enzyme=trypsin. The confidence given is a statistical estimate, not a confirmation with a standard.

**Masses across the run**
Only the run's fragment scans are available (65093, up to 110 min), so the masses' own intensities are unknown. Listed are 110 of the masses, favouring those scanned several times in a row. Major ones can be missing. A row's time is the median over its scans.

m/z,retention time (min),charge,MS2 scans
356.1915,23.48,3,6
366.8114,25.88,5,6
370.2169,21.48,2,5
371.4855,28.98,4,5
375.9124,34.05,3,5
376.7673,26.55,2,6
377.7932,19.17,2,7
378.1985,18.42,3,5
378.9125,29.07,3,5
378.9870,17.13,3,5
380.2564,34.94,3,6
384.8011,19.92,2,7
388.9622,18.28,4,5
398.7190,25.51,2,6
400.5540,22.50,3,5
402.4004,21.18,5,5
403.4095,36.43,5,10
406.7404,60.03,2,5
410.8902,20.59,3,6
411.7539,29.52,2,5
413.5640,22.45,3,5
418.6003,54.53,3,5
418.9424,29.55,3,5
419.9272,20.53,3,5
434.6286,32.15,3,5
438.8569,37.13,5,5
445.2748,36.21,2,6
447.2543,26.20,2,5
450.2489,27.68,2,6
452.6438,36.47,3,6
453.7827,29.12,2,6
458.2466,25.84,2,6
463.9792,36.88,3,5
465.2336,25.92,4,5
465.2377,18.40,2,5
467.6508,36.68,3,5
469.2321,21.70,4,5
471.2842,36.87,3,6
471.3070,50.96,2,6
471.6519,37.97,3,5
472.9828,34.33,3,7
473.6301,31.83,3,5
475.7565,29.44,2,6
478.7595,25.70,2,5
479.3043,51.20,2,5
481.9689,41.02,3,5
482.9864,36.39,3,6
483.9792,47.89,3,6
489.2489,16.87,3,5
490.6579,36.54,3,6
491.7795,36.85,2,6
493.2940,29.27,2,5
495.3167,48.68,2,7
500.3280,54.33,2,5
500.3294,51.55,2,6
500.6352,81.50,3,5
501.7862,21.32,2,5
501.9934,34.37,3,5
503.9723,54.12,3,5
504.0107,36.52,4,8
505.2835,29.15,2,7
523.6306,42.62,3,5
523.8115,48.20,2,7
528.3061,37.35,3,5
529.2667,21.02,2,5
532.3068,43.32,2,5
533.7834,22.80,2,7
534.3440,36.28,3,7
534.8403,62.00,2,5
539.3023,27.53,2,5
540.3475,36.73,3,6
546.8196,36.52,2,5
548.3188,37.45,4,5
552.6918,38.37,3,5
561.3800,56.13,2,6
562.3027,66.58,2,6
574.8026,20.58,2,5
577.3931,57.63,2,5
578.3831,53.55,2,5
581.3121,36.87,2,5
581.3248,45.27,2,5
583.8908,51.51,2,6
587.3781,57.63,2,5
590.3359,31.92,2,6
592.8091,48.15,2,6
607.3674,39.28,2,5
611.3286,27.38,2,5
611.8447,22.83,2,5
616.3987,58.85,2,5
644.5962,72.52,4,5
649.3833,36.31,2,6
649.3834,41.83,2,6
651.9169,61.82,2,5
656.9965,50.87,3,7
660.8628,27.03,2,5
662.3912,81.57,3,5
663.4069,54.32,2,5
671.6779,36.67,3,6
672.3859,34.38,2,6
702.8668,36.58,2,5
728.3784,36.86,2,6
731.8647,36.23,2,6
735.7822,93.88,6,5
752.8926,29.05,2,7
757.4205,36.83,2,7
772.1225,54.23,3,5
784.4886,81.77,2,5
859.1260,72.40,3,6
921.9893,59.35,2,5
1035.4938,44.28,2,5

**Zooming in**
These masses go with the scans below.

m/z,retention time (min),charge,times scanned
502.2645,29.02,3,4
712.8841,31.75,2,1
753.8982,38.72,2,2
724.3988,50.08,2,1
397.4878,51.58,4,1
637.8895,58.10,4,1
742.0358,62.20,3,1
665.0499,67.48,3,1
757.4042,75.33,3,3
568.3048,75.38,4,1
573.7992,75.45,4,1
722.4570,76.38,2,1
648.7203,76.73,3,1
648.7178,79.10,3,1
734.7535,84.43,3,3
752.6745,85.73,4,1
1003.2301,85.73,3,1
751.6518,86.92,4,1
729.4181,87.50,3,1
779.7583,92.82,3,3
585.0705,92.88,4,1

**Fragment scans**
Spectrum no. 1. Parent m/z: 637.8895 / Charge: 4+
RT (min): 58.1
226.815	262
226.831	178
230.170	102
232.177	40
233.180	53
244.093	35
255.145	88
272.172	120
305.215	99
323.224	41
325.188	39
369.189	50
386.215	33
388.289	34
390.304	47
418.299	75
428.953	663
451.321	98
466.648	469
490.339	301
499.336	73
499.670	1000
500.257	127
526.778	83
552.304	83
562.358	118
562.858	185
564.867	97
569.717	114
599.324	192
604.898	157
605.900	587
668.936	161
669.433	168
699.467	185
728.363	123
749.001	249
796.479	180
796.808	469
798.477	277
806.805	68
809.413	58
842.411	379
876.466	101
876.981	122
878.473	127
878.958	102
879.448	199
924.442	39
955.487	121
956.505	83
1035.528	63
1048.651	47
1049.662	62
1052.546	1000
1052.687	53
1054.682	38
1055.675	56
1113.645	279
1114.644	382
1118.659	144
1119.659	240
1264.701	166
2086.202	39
Plausible peptides: {"[TMTpro]-K[TMTpro]K[TMTpro]DLVPLNEVNNPR": "very strong"}
Assignments: 244.09 internal-NE; 255.15 y2-NH3; 272.17 y2; 305.22 intact tag; 325.19 internal-PLN; 369.19 y3-NH3; 386.22 y3; 428.95 b3^3; 466.65 b4^3; 499.67 b5^3; 500.26 y4; 526.78 y9^2; 569.72 b7^3; 599.32 y5; 699.47 b4^2; 728.36 y6; 749.00 b5^2; 842.41 y7; 955.49 y8; 1035.53 y9-NH3; 1052.55 y9; 1264.70 y11

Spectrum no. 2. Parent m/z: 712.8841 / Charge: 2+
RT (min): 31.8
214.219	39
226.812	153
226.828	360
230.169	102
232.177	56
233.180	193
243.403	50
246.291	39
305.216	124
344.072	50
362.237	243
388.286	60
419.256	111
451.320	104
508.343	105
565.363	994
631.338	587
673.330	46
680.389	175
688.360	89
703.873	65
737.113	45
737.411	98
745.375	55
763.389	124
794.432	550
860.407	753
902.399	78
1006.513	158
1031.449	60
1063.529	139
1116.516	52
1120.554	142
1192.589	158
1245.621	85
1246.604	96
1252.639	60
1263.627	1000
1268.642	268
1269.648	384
Plausible peptides: {"[TMTpro]-GGPDGGN[Deamidated]GGK[TMTpro]": "very strong"}
Assignments: 305.22 intact tag; 362.24 b1; 419.26 b2; 451.32 y1; 508.34 y2; 565.36 y3; 631.34 b4; 680.39 y4; 688.36 b5; 703.87 prec-H2O^2; 737.41 y5; 745.38 b6; 794.43 y6; 860.41 b7; 1006.51 y8; 1063.53 y9

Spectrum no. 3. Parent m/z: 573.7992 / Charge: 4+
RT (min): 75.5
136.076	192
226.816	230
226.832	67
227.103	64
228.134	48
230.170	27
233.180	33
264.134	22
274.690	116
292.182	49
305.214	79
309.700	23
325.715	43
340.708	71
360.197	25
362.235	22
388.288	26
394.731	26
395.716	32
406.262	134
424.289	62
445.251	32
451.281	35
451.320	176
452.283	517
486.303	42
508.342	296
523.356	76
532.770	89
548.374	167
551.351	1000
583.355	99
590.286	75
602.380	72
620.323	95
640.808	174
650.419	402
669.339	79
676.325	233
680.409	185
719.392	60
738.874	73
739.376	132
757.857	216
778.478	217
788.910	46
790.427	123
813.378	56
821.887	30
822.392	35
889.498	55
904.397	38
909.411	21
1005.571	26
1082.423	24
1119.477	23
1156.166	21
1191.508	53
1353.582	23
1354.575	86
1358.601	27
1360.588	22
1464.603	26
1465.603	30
Plausible peptides: {"[TMTpro]-FVVQYATDSMTSQGK[TMTpro] and a sodium ion in place of a proton (+21.982 Da), position not fixed by the fragments": "strong"}
Assignments: 136.08 immonium Y; 228.13 internal-VQ; 305.21 intact tag; 424.29 a1; 451.32 y1; 452.28 b1; 508.34 y2; 523.36 a2; 551.35 b2; 590.29 y8^2; 640.81 y9^2; 650.42 b3; 676.33 y10^2; 757.86 y11^2; 778.48 b4; 813.38 y12-NH3^2; 821.89 y12^2; 822.39 y12^2+i

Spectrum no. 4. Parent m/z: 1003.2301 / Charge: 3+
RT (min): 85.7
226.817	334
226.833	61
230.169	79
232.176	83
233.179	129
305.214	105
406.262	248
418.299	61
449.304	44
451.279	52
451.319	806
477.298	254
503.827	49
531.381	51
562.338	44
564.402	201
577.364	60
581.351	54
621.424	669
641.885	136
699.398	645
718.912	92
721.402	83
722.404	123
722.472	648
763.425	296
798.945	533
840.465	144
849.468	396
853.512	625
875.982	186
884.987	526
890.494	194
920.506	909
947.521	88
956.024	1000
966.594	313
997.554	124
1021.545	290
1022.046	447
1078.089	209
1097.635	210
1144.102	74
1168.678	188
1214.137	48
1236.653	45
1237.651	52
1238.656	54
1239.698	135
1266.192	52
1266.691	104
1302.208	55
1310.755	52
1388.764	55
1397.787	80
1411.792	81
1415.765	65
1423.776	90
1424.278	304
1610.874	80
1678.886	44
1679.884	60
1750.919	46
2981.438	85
Plausible peptides: {"[TMTpro]-TAPK[TMTpro]FEDQATAAAMLMTGIK[TMTpro]": "very strong"}
Assignments: 305.21 intact tag; 406.26 b1; 449.30 a2; 451.32 y1; 477.30 b2; 503.83 b4^2; 564.40 y2; 577.36 b5^2; 621.42 y3; 641.89 b6^2; 699.40 b7^2; 722.47 y4; 763.43 b8^2; 798.95 b9^2; 840.47 b10-H2O^2; 849.47 b10^2; 853.51 y5; 875.98 b11-H2O^2; 884.99 b11^2; 920.51 b12^2; 956.02 b13^2; 966.59 y6; 997.55 prec-NH3^3; 1021.55 b14^2; 1022.05 b14^2+i; 1078.09 b15^2; 1097.64 y7; 1168.68 y8; 1214.14 b18-NH3^2; 1266.19 y18^2; 1266.69 y18^2+i; 1310.76 y10; 1397.79 b7; 1411.79 y11

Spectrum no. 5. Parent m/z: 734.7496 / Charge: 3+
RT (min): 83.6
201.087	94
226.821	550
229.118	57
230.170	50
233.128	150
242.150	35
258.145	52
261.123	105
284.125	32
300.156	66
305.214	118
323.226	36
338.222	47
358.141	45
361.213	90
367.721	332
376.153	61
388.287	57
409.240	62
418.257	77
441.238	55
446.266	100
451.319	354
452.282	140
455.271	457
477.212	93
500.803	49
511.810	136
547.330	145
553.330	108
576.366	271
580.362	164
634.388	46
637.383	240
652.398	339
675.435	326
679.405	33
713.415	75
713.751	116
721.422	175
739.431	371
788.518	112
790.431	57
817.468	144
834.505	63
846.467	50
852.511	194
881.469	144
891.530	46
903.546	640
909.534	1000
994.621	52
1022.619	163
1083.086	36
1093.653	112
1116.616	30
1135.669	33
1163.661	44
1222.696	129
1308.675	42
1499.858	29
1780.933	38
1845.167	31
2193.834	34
Plausible peptides: {"[TMTpro]-FTVSLGIAEVM[Oxidation]PGEK[TMTpro]": "very strong"}
Assignments: 201.09 internal-AE; 229.12 internal-EV; 242.15 internal-GIA; 258.15 internal-SLG; 284.13 internal-PGE; 300.16 internal-AEV; 305.21 intact tag; 358.14 internal-EVM[Oxidation]-H2O; 367.72 y4^2; 376.15 internal-EVM[Oxidation]; 409.24 y5-CH4SO^2; 441.24 y5^2; 451.32 y1; 452.28 b1; 553.33 b2; 580.36 y2; 634.39 b3-H2O; 637.38 y3; 652.40 b3; 713.42 prec-CH4SO^3; 713.75 prec-CH4SO^3+i; 721.42 b4-H2O; 739.43 b4; 817.47 y5-CH4SO; 834.51 b5-H2O; 852.51 b5; 881.47 y5; 891.53 b6-H2O; 909.53 b6; 994.62 a7; 1022.62 b7; 1093.65 b8; 1116.62 y8-CH4SO; 1222.70 b9

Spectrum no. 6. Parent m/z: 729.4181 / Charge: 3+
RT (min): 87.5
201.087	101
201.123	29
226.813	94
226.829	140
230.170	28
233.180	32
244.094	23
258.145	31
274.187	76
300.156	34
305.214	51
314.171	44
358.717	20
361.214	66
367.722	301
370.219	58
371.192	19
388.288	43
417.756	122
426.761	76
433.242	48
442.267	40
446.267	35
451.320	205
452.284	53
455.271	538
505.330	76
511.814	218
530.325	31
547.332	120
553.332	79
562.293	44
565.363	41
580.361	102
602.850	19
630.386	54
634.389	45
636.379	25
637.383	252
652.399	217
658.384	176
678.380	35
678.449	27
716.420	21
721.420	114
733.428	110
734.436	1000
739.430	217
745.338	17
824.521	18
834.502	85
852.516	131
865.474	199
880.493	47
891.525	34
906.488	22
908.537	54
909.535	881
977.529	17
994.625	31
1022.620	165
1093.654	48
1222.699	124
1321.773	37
Compared with scan 5, this peptide measures about 15.99 Da lighter. Recurring here: that scan's b6, b7, b8, b9, y1, y2, y3 and y4^2. Shifted by that mass, divided by the ion's charge: scan 5's y5 to 865.47, y5^2 to 433.24.
Plausible peptides: {"[TMTpro]-FTVSLGIAEVMPGEK[TMTpro]": "very strong"}
Assignments: 201.09 internal-AE; 201.12 internal-TV; 258.15 internal-SLG; 300.16 internal-AEV; 305.21 intact tag; 314.17 internal-IAE; 358.72 y4-H2O^2; 367.72 y4^2; 371.19 internal-GIAE; 433.24 y5^2; 451.32 y1; 452.28 b1; 553.33 b2; 580.36 y2; 634.39 b3-H2O; 637.38 y3; 652.40 b3; 716.42 y4-H2O; 721.42 b4-H2O; 734.44 y4; 739.43 b4; 824.52 a5; 834.50 b5-H2O; 852.52 b5; 865.47 y5; 891.53 b6-H2O; 909.54 b6; 994.63 a7; 1022.62 b7; 1093.65 b8; 1222.70 b9; 1321.77 b10

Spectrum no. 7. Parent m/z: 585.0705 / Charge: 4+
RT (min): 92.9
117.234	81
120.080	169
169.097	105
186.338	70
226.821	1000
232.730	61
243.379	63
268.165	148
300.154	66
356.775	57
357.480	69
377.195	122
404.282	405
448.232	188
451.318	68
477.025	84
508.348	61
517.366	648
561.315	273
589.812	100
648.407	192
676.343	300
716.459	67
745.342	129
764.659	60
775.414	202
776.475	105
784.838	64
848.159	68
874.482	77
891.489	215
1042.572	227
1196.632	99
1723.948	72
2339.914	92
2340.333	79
Plausible peptides: {"[TMTpro]-VLMQDFTGVPAVVDLAAMR": "very strong"}
Assignments: 120.08 immonium F; 169.10 internal-PA; 268.17 internal-VPA; 300.15 internal-DLA; 377.20 y3; 404.28 b1; 448.23 y4; 517.37 b2; 561.32 y5; 648.41 b3; 676.34 y6; 775.41 y7; 776.48 b4; 874.48 y8; 891.49 b5; 1042.57 y10; 1196.63 b8

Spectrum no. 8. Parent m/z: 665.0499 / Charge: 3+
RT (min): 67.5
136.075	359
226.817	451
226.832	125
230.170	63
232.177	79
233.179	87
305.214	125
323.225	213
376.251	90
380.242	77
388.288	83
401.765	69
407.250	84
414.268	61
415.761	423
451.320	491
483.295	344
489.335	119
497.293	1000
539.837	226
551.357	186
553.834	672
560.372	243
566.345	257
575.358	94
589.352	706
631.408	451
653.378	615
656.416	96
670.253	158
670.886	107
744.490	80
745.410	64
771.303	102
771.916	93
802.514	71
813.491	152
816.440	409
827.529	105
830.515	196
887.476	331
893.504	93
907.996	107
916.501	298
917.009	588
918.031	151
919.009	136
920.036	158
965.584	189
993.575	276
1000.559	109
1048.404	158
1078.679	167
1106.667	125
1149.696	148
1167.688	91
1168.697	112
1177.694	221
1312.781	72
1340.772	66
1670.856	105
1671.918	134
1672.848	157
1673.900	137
Plausible peptides: {"[TMTpro]-RNALAYLAYSDK[TMTpro]": "very strong"}
Assignments: 136.08 immonium Y; 305.21 intact tag; 380.24 b4^2; 407.25 b5-NH3^2; 415.76 b5^2; 451.32 y1; 497.29 b6^2; 553.83 b7^2; 566.35 y2; 575.36 b2; 589.35 b8^2; 653.38 y3; 670.89 b9^2; 771.92 b11^2; 813.49 b5-NH3; 816.44 y4; 830.52 b5; 887.48 y5; 965.58 a6; 993.58 b6; 1000.56 y6; 1106.67 b7; 1177.69 b8; 1340.77 b9

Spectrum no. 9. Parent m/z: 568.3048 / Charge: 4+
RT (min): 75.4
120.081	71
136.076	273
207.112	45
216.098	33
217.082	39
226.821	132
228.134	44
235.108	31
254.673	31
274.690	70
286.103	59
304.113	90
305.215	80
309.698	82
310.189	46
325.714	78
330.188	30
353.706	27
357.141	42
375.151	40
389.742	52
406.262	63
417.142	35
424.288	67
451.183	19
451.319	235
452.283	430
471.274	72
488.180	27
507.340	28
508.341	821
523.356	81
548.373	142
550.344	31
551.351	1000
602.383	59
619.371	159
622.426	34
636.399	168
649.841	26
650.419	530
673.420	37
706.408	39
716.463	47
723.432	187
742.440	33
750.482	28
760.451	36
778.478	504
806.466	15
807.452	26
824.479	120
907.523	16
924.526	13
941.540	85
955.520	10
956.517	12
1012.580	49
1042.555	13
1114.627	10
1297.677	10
Compared with scan 3, this peptide measures about 21.98 Da lighter. Shared peaks include that scan's b1, b2, b3, b4, y1 and y2.
Plausible peptides: {"[TMTpro]-FVVQYATDSMTSQGK[TMTpro]": "very strong"}
Assignments: 120.08 immonium F; 136.08 immonium Y; 207.11 internal-YA-CO; 216.10 internal-SQ; 217.08 internal-TD; 228.13 internal-VQ; 235.11 internal-YA; 254.67 y2^2; 286.10 internal-TDS-H2O; 304.11 internal-TDS; 305.22 intact tag; 310.19 y3-NH3^2; 353.71 y4-NH3^2; 375.15 internal-ATDS; 424.29 a1; 451.18 internal-YATD; 451.32 y1; 452.28 b1; 508.34 y2; 523.36 a2; 551.35 b2; 619.37 y3-NH3; 622.43 a3; 636.40 y3; 650.42 b3; 706.41 y4-NH3; 723.43 y4; 750.48 a4; 778.48 b4; 806.47 y5-H2O; 807.45 y5-NH3; 824.48 y5; 941.54 b5; 955.52 y6; 956.52 y6+i; 1012.58 b6; 1042.56 y7; 1297.68 b9-H2O
Another precursor seems to contribute: [TMTpro]-TPVASFQGGFASVPAPK[TMTpro] [z=4] - 548.37 y2; 602.38 b3; 673.42 b4; 716.46 y4; 760.45 b5; 907.52 b6

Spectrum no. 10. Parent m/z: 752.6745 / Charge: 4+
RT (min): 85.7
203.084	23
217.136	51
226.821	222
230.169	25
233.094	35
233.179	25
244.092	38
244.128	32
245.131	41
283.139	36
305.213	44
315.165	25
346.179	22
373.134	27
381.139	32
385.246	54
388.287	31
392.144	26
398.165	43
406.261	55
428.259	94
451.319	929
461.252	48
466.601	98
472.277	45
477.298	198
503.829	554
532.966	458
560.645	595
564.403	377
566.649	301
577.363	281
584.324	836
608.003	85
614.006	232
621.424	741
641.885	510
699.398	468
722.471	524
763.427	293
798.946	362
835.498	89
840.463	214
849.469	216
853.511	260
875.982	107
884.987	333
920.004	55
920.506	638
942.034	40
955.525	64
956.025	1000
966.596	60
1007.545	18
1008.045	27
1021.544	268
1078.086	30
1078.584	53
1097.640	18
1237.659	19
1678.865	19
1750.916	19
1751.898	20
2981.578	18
Same neutral mass as scan 4, in a different charge state and at about the same time. Shared peaks include scan 4's b15^2, y1, y2, y3, y4, y5, y6 and y7.
Plausible peptides: {"[TMTpro]-TAPK[TMTpro]FEDQATAAAMLMTGIK[TMTpro]": "very strong"}
Assignments: 203.08 internal-AM; 217.14 internal-ML-CO; 233.09 internal-MT; 244.09 internal-DQ; 244.13 internal-ATA; 245.13 internal-ML; 305.21 intact tag; 315.17 internal-ATAA; 346.18 internal-LMT; 373.13 internal-EDQ; 392.14 internal-FED; 406.26 b1; 451.32 y1; 477.30 b2; 503.83 b4^2; 564.40 y2; 577.36 b5^2; 621.42 y3; 641.89 b6^2; 699.40 b7^2; 722.47 y4; 763.43 b8^2; 798.95 b9^2; 835.50 y5-H2O; 840.46 b10-H2O^2; 849.47 b10^2; 853.51 y5; 875.98 b11-H2O^2; 884.99 b11^2; 920.51 b12^2; 956.03 b13^2; 966.60 y6; 1021.54 b14^2; 1078.09 b15^2; 1078.58 b15^2+i; 1097.64 y7

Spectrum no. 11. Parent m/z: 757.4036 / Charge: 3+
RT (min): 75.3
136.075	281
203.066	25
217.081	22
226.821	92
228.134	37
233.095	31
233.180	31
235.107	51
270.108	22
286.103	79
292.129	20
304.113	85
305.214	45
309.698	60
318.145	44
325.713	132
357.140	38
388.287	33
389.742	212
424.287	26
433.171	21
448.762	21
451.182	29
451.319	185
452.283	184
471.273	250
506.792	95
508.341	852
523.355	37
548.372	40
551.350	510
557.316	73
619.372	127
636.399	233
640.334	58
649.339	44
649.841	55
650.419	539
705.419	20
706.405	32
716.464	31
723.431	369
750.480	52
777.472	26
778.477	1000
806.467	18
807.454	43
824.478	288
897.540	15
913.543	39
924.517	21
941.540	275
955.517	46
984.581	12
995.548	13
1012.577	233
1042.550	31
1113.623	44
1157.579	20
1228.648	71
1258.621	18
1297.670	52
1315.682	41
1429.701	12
Same neutral mass as scan 9, at another charge and at about the same time. Recurring here: scan 9's b6, y1, y2, y3, y4, y5, y6 and y7.
Plausible peptides: {"[TMTpro]-FVVQYATDSMTSQGK[TMTpro]": "very strong"}
Assignments: 136.08 immonium Y; 203.07 internal-DS; 217.08 internal-TD; 228.13 internal-VQ; 233.10 internal-MT; 235.11 internal-YA; 286.10 internal-TDS-H2O; 292.13 internal-QY; 304.11 internal-TDS; 305.21 intact tag; 424.29 a1; 451.18 internal-YATD; 451.32 y1; 452.28 b1; 508.34 y2; 523.36 a2; 551.35 b2; 619.37 y3-NH3; 636.40 y3; 650.42 b3; 705.42 y4-H2O; 706.41 y4-NH3; 723.43 y4; 750.48 a4; 778.48 b4; 806.47 y5-H2O; 807.45 y5-NH3; 824.48 y5; 913.54 a5; 924.52 b5-NH3; 941.54 b5; 955.52 y6; 984.58 a6; 995.55 b6-NH3; 1012.58 b6; 1042.55 y7; 1113.62 b7; 1157.58 y8; 1228.65 b8; 1258.62 y9; 1297.67 b9-H2O; 1315.68 b9; 1429.70 b10-NH3

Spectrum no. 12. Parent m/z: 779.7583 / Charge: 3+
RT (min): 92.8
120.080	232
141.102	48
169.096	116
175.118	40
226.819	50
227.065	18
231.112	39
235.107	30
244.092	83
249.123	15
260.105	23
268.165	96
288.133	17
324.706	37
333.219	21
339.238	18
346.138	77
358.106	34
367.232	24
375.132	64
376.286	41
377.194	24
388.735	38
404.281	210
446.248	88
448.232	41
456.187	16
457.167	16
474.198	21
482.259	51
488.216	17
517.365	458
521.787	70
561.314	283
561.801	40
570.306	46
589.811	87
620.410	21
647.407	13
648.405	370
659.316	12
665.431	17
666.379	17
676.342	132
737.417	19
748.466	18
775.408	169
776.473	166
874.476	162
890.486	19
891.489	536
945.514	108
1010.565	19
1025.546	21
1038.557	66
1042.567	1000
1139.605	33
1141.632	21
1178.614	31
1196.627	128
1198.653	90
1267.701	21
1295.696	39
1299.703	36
The same neutral mass as scan 7, at another charge and at about the same time. Shared peaks include that scan's b8, y3, y4, y5, y6, y7, y8 and y10.
Plausible peptides: {"[TMTpro]-VLMQDFTGVPAVVDLAAMR": "very strong"}
Assignments: 120.08 immonium F; 141.10 internal-PA-CO; 169.10 internal-PA; 175.12 y1; 231.11 internal-FT-H2O; 244.09 internal-QD; 249.12 internal-FT; 260.11 internal-MQ; 268.17 internal-VPA; 367.23 internal-VPAV; 375.13 internal-MQD; 376.29 a1; 377.19 y3; 404.28 b1; 448.23 y4; 482.26 internal-PAVVD; 488.22 internal-LMQD; 517.37 b2; 521.79 y10^2; 561.31 y5; 620.41 a3; 648.41 b3; 659.32 y6-NH3; 676.34 y6; 775.41 y7; 874.48 y8; 891.49 b5; 945.51 y9; 1010.57 a6; 1025.55 y10-NH3; 1038.56 b6; 1042.57 y10; 1139.61 b7; 1141.63 y11; 1178.61 b8-H2O; 1196.63 b8; 1198.65 y12; 1267.70 a9; 1295.70 b9; 1299.70 y13

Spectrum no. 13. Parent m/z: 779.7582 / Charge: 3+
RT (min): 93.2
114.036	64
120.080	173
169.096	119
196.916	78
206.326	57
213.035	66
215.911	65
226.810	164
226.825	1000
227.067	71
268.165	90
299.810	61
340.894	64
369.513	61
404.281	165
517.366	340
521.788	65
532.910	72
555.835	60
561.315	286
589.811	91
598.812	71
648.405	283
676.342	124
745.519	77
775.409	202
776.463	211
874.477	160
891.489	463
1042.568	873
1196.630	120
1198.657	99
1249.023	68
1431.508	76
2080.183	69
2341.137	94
The same neutral mass as scan 7, in a different charge state and at about the same time. The peaks in common include that scan's b4, b5, b8, y5, y6, y7, y8 and y10.
Plausible peptides: {"[TMTpro]-VLMQDFTGVPAVVDLAAMR": "very strong"}
Assignments: 120.08 immonium F; 169.10 internal-PA; 268.17 internal-VPA; 404.28 b1; 517.37 b2; 521.79 y10^2; 561.32 y5; 648.41 b3; 676.34 y6; 775.41 y7; 776.46 b4; 874.48 y8; 891.49 b5; 1042.57 y10; 1196.63 b8; 1198.66 y12

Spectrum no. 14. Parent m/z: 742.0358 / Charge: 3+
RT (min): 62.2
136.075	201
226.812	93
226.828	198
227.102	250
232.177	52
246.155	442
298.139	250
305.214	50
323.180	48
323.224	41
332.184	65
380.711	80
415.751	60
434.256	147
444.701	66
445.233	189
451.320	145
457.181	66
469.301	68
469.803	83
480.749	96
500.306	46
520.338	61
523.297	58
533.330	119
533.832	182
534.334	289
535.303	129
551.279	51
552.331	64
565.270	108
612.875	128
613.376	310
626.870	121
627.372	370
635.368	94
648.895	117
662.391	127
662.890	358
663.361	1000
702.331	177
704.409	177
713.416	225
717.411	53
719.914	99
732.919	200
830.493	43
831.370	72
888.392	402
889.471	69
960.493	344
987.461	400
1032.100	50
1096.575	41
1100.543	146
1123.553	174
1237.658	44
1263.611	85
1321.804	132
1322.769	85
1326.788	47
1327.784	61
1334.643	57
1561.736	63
Plausible peptides: {"[TMTpro]-ETQPEAYIVGEHFGDAR isolated at M+1": "very strong"}
Assignments: 136.08 immonium Y; 227.10 internal-PE; 246.16 y2; 298.14 internal-PEA; 305.21 intact tag; 434.26 b1; 444.70 y8^2; 457.18 internal-HFGD; 535.30 b2; 565.27 y5; 635.37 a3; 663.36 b3; 702.33 y6; 831.37 y7; 888.39 y8; 960.49 b6; 987.46 y9; 1100.54 y10; 1123.55 b7; 1263.61 y11; 1334.64 y12

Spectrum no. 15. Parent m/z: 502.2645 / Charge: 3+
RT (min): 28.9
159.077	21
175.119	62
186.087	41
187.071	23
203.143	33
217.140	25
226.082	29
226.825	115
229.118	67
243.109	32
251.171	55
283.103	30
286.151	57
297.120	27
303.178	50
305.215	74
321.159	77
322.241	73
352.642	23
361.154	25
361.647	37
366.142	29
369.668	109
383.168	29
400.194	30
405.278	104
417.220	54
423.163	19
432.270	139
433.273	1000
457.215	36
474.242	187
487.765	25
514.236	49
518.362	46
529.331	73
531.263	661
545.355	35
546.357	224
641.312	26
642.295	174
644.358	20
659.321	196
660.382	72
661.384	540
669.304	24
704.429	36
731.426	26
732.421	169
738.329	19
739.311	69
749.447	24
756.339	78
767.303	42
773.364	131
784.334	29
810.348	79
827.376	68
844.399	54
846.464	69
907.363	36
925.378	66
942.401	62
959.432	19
Plausible peptides: {"[TMTpro]-QIDANQGGNQR": "very strong"}
Assignments: 159.08 internal-DA-CO; 175.12 y1; 186.09 internal-AN; 187.07 internal-DA; 229.12 internal-ID; 243.11 internal-NQ; 286.15 y2-NH3; 303.18 y2; 305.22 intact tag; 400.19 y3-NH3; 405.28 a1; 417.22 y3; 433.27 b1; 457.22 y4-NH3; 474.24 y4; 514.24 y5-NH3; 518.36 a2; 529.33 b2-NH3; 531.26 y5; 546.36 b2; 642.30 y6-NH3; 644.36 b3-NH3; 659.32 y6; 661.38 b3; 704.43 a4; 732.42 b4; 756.34 y7-NH3; 773.36 y7; 827.38 y8-NH3; 844.40 y8; 846.46 b5; 942.40 y9-NH3; 959.43 y9

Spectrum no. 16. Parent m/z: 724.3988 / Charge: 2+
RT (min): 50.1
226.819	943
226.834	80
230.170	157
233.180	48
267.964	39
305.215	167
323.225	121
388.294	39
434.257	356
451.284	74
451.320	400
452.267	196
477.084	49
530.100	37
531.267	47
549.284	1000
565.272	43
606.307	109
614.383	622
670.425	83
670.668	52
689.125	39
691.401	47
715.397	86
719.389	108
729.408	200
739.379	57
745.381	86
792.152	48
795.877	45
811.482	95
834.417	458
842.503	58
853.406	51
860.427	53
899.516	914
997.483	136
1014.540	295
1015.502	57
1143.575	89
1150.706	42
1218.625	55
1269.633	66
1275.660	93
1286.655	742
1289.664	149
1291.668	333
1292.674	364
Plausible peptides: {"[TMTpro]-EN[Deamidated]GIDYK[TMTpro]": "very strong"}
Assignments: 305.22 intact tag; 434.26 b1; 451.32 y1; 549.28 b2; 606.31 b3; 614.38 y2; 715.40 prec-H2O^2; 719.39 b4; 729.41 y3; 834.42 b5; 899.52 y5; 997.48 b6; 1014.54 y6

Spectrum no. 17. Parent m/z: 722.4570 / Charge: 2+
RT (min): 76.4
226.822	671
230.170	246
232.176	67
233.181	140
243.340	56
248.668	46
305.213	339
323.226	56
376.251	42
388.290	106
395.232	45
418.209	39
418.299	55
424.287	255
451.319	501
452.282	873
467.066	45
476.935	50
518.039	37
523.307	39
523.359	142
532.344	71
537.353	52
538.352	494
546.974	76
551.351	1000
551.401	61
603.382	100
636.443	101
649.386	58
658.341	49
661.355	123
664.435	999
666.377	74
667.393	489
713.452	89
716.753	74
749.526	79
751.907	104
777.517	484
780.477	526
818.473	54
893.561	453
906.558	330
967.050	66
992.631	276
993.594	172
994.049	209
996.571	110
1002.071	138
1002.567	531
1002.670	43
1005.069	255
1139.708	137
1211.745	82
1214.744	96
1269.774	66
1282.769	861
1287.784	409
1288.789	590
Plausible peptides: {"[TMTpro]-FVIIESK[TMTpro]": "very strong"}
Assignments: 305.21 intact tag; 424.29 a1; 451.32 y1; 452.28 b1; 523.36 a2; 538.35 y2; 551.35 b2; 636.44 a3; 649.39 y3-H2O; 664.44 b3; 667.39 y3; 713.45 prec-H2O^2; 749.53 a4; 777.52 b4; 780.48 y4; 893.56 y5; 906.56 b5; 992.63 y6; 993.59 b6

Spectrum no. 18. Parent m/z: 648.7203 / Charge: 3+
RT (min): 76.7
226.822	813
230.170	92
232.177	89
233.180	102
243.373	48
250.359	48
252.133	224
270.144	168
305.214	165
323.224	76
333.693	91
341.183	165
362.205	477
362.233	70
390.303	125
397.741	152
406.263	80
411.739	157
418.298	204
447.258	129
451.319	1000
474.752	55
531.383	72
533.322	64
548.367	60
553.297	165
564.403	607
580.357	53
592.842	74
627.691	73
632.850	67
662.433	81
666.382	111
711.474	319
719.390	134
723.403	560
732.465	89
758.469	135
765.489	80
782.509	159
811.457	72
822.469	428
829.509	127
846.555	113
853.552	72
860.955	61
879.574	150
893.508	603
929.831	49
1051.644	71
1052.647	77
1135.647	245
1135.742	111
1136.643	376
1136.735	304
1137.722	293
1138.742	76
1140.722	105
Plausible peptides: {"[TMTpro]-TM[Oxidation]IGVAPTAAFIK[TMTpro]": "very strong"}
Assignments: 252.13 internal-APT-H2O; 270.14 internal-APT; 305.21 intact tag; 341.18 internal-APTA; 406.26 b1; 451.32 y1; 553.30 b2; 564.40 y2; 666.38 b3; 711.47 y3; 723.40 b4; 758.47 b5-CH4SO; 765.49 y4-NH3; 782.51 y4; 822.47 b5; 829.51 b6-CH4SO; 853.55 y5; 893.51 b6; 1051.64 y7; 1052.65 y7+i

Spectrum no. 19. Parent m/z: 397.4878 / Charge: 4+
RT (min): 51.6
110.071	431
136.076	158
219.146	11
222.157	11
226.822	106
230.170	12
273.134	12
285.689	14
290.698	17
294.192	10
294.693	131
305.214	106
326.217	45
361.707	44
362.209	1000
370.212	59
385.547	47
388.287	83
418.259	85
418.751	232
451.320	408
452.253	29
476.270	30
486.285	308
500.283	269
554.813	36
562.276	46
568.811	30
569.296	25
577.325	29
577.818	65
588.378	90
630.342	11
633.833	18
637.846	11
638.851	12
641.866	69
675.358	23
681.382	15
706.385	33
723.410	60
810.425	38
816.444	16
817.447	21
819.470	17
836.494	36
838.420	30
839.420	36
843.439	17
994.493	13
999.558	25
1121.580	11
Plausible peptides: {"[TMTpro]-RFDIYHK[TMTpro]": "very strong"}
Assignments: 110.07 immonium H; 136.08 immonium Y; 294.69 y2^2; 305.21 intact tag; 362.21 b3^2; 418.75 b4^2; 451.32 y1; 500.28 b5^2; 554.81 y6-H2O^2; 568.81 b6^2; 588.38 y2; 706.39 b3-NH3; 723.41 b3; 819.47 b4-NH3; 836.49 b4; 999.56 b5

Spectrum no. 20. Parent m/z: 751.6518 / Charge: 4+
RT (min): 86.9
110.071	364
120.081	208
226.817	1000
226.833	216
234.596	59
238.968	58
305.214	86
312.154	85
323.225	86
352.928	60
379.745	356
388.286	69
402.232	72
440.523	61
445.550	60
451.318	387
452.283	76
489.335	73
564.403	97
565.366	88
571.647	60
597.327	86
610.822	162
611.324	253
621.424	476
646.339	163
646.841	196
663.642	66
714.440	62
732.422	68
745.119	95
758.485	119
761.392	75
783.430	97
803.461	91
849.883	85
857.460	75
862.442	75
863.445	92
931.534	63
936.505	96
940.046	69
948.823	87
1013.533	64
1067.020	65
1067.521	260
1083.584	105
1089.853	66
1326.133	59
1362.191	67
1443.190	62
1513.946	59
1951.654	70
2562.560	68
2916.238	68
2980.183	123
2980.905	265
Plausible peptides: {"[TMTpro]-FLEQGGFHAFTTTFEDLHGLK[TMTpro]": "very strong"}
Assignments: 110.07 immonium H; 120.08 immonium F; 305.21 intact tag; 379.75 y4^2; 451.32 y1; 452.28 b1; 564.40 y2; 565.37 b2; 571.65 y12^3; 610.82 b8^2; 621.42 y3; 646.34 b9^2; 646.84 b9^2+i; 758.49 y4; 761.39 b11-H2O^2; 783.43 y11^2; 862.44 b13-H2O^2; 936.51 b6; 1067.02 b16^2; 1083.58 b7

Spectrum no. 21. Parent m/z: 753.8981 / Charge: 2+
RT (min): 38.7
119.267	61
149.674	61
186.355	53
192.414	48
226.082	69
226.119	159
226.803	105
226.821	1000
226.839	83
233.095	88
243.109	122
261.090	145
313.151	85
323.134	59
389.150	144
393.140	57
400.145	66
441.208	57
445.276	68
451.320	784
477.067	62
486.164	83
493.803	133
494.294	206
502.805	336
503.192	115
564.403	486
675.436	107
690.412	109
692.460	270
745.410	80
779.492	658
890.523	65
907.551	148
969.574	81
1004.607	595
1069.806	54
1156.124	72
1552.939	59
Plausible peptides: {"MEQNPQSQLK[TMTpro]": "very strong"}
Assignments: 226.12 internal-PQ; 233.10 a2; 243.11 internal-QN; 261.09 b2; 313.15 internal-PQS; 389.15 b3; 441.21 internal-PQSQ; 445.28 y5-H2O^2; 451.32 y1; 486.16 b4-NH3; 493.80 y6-H2O^2; 494.29 y6-NH3^2; 502.81 y6^2; 503.19 b4; 564.40 y2; 675.44 y3-NH3; 692.46 y3; 779.49 y4; 890.52 y5-NH3; 907.55 y5; 1004.61 y6

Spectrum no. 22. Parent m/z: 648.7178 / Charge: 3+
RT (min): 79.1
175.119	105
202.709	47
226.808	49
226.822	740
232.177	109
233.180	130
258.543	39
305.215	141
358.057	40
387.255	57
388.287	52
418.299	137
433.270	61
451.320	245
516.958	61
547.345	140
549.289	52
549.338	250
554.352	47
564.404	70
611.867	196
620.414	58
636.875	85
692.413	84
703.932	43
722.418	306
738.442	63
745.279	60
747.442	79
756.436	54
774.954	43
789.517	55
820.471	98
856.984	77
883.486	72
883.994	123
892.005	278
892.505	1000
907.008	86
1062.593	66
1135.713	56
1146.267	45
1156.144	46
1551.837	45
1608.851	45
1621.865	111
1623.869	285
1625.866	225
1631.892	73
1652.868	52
Plausible peptides: {"[TMTpro]-QEIK[TMTpro]DALSYLR": "moderate"}
Assignments: 175.12 y1; 305.22 intact tag; 433.27 b1; 554.35 b4^2; 611.87 b5^2; 703.93 b7^2; 722.42 y6; 738.44 b8-H2O^2; 747.44 b8^2; 756.44 y10^2

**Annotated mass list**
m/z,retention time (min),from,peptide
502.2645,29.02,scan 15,[TMTpro]-QIDANQGGNQR
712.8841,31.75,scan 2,[TMTpro]-GGPDGGN[Deamidated]GGK[TMTpro]
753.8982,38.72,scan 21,MEQNPQSQLK[TMTpro]
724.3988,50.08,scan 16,[TMTpro]-EN[Deamidated]GIDYK[TMTpro]
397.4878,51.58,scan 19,[TMTpro]-RFDIYHK[TMTpro]
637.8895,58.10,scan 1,[TMTpro]-K[TMTpro]K[TMTpro]DLVPLNEVNNPR
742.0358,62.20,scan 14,[TMTpro]-ETQPEAYIVGEHFGDAR isolated at M+1
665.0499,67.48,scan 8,[TMTpro]-RNALAYLAYSDK[TMTpro]
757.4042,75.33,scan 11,[TMTpro]-FVVQYATDSMTSQGK[TMTpro]
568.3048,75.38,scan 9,[TMTpro]-FVVQYATDSMTSQGK[TMTpro]
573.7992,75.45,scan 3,"[TMTpro]-FVVQYATDSMTSQGK[TMTpro] plus a sodium ion in place of a proton (+21.982 Da), site not determined"
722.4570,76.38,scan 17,[TMTpro]-FVIIESK[TMTpro]
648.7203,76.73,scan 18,[TMTpro]-TM[Oxidation]IGVAPTAAFIK[TMTpro]
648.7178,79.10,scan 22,[TMTpro]-QEIK[TMTpro]DALSYLR (uncertain)
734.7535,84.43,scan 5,[TMTpro]-FTVSLGIAEVM[Oxidation]PGEK[TMTpro]
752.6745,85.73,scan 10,[TMTpro]-TAPK[TMTpro]FEDQATAAAMLMTGIK[TMTpro]
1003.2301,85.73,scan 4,[TMTpro]-TAPK[TMTpro]FEDQATAAAMLMTGIK[TMTpro]
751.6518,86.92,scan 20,[TMTpro]-FLEQGGFHAFTTTFEDLHGLK[TMTpro]
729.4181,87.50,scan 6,[TMTpro]-FTVSLGIAEVMPGEK[TMTpro]
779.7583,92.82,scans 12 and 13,[TMTpro]-VLMQDFTGVPAVVDLAAMR
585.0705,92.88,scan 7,[TMTpro]-VLMQDFTGVPAVVDLAAMR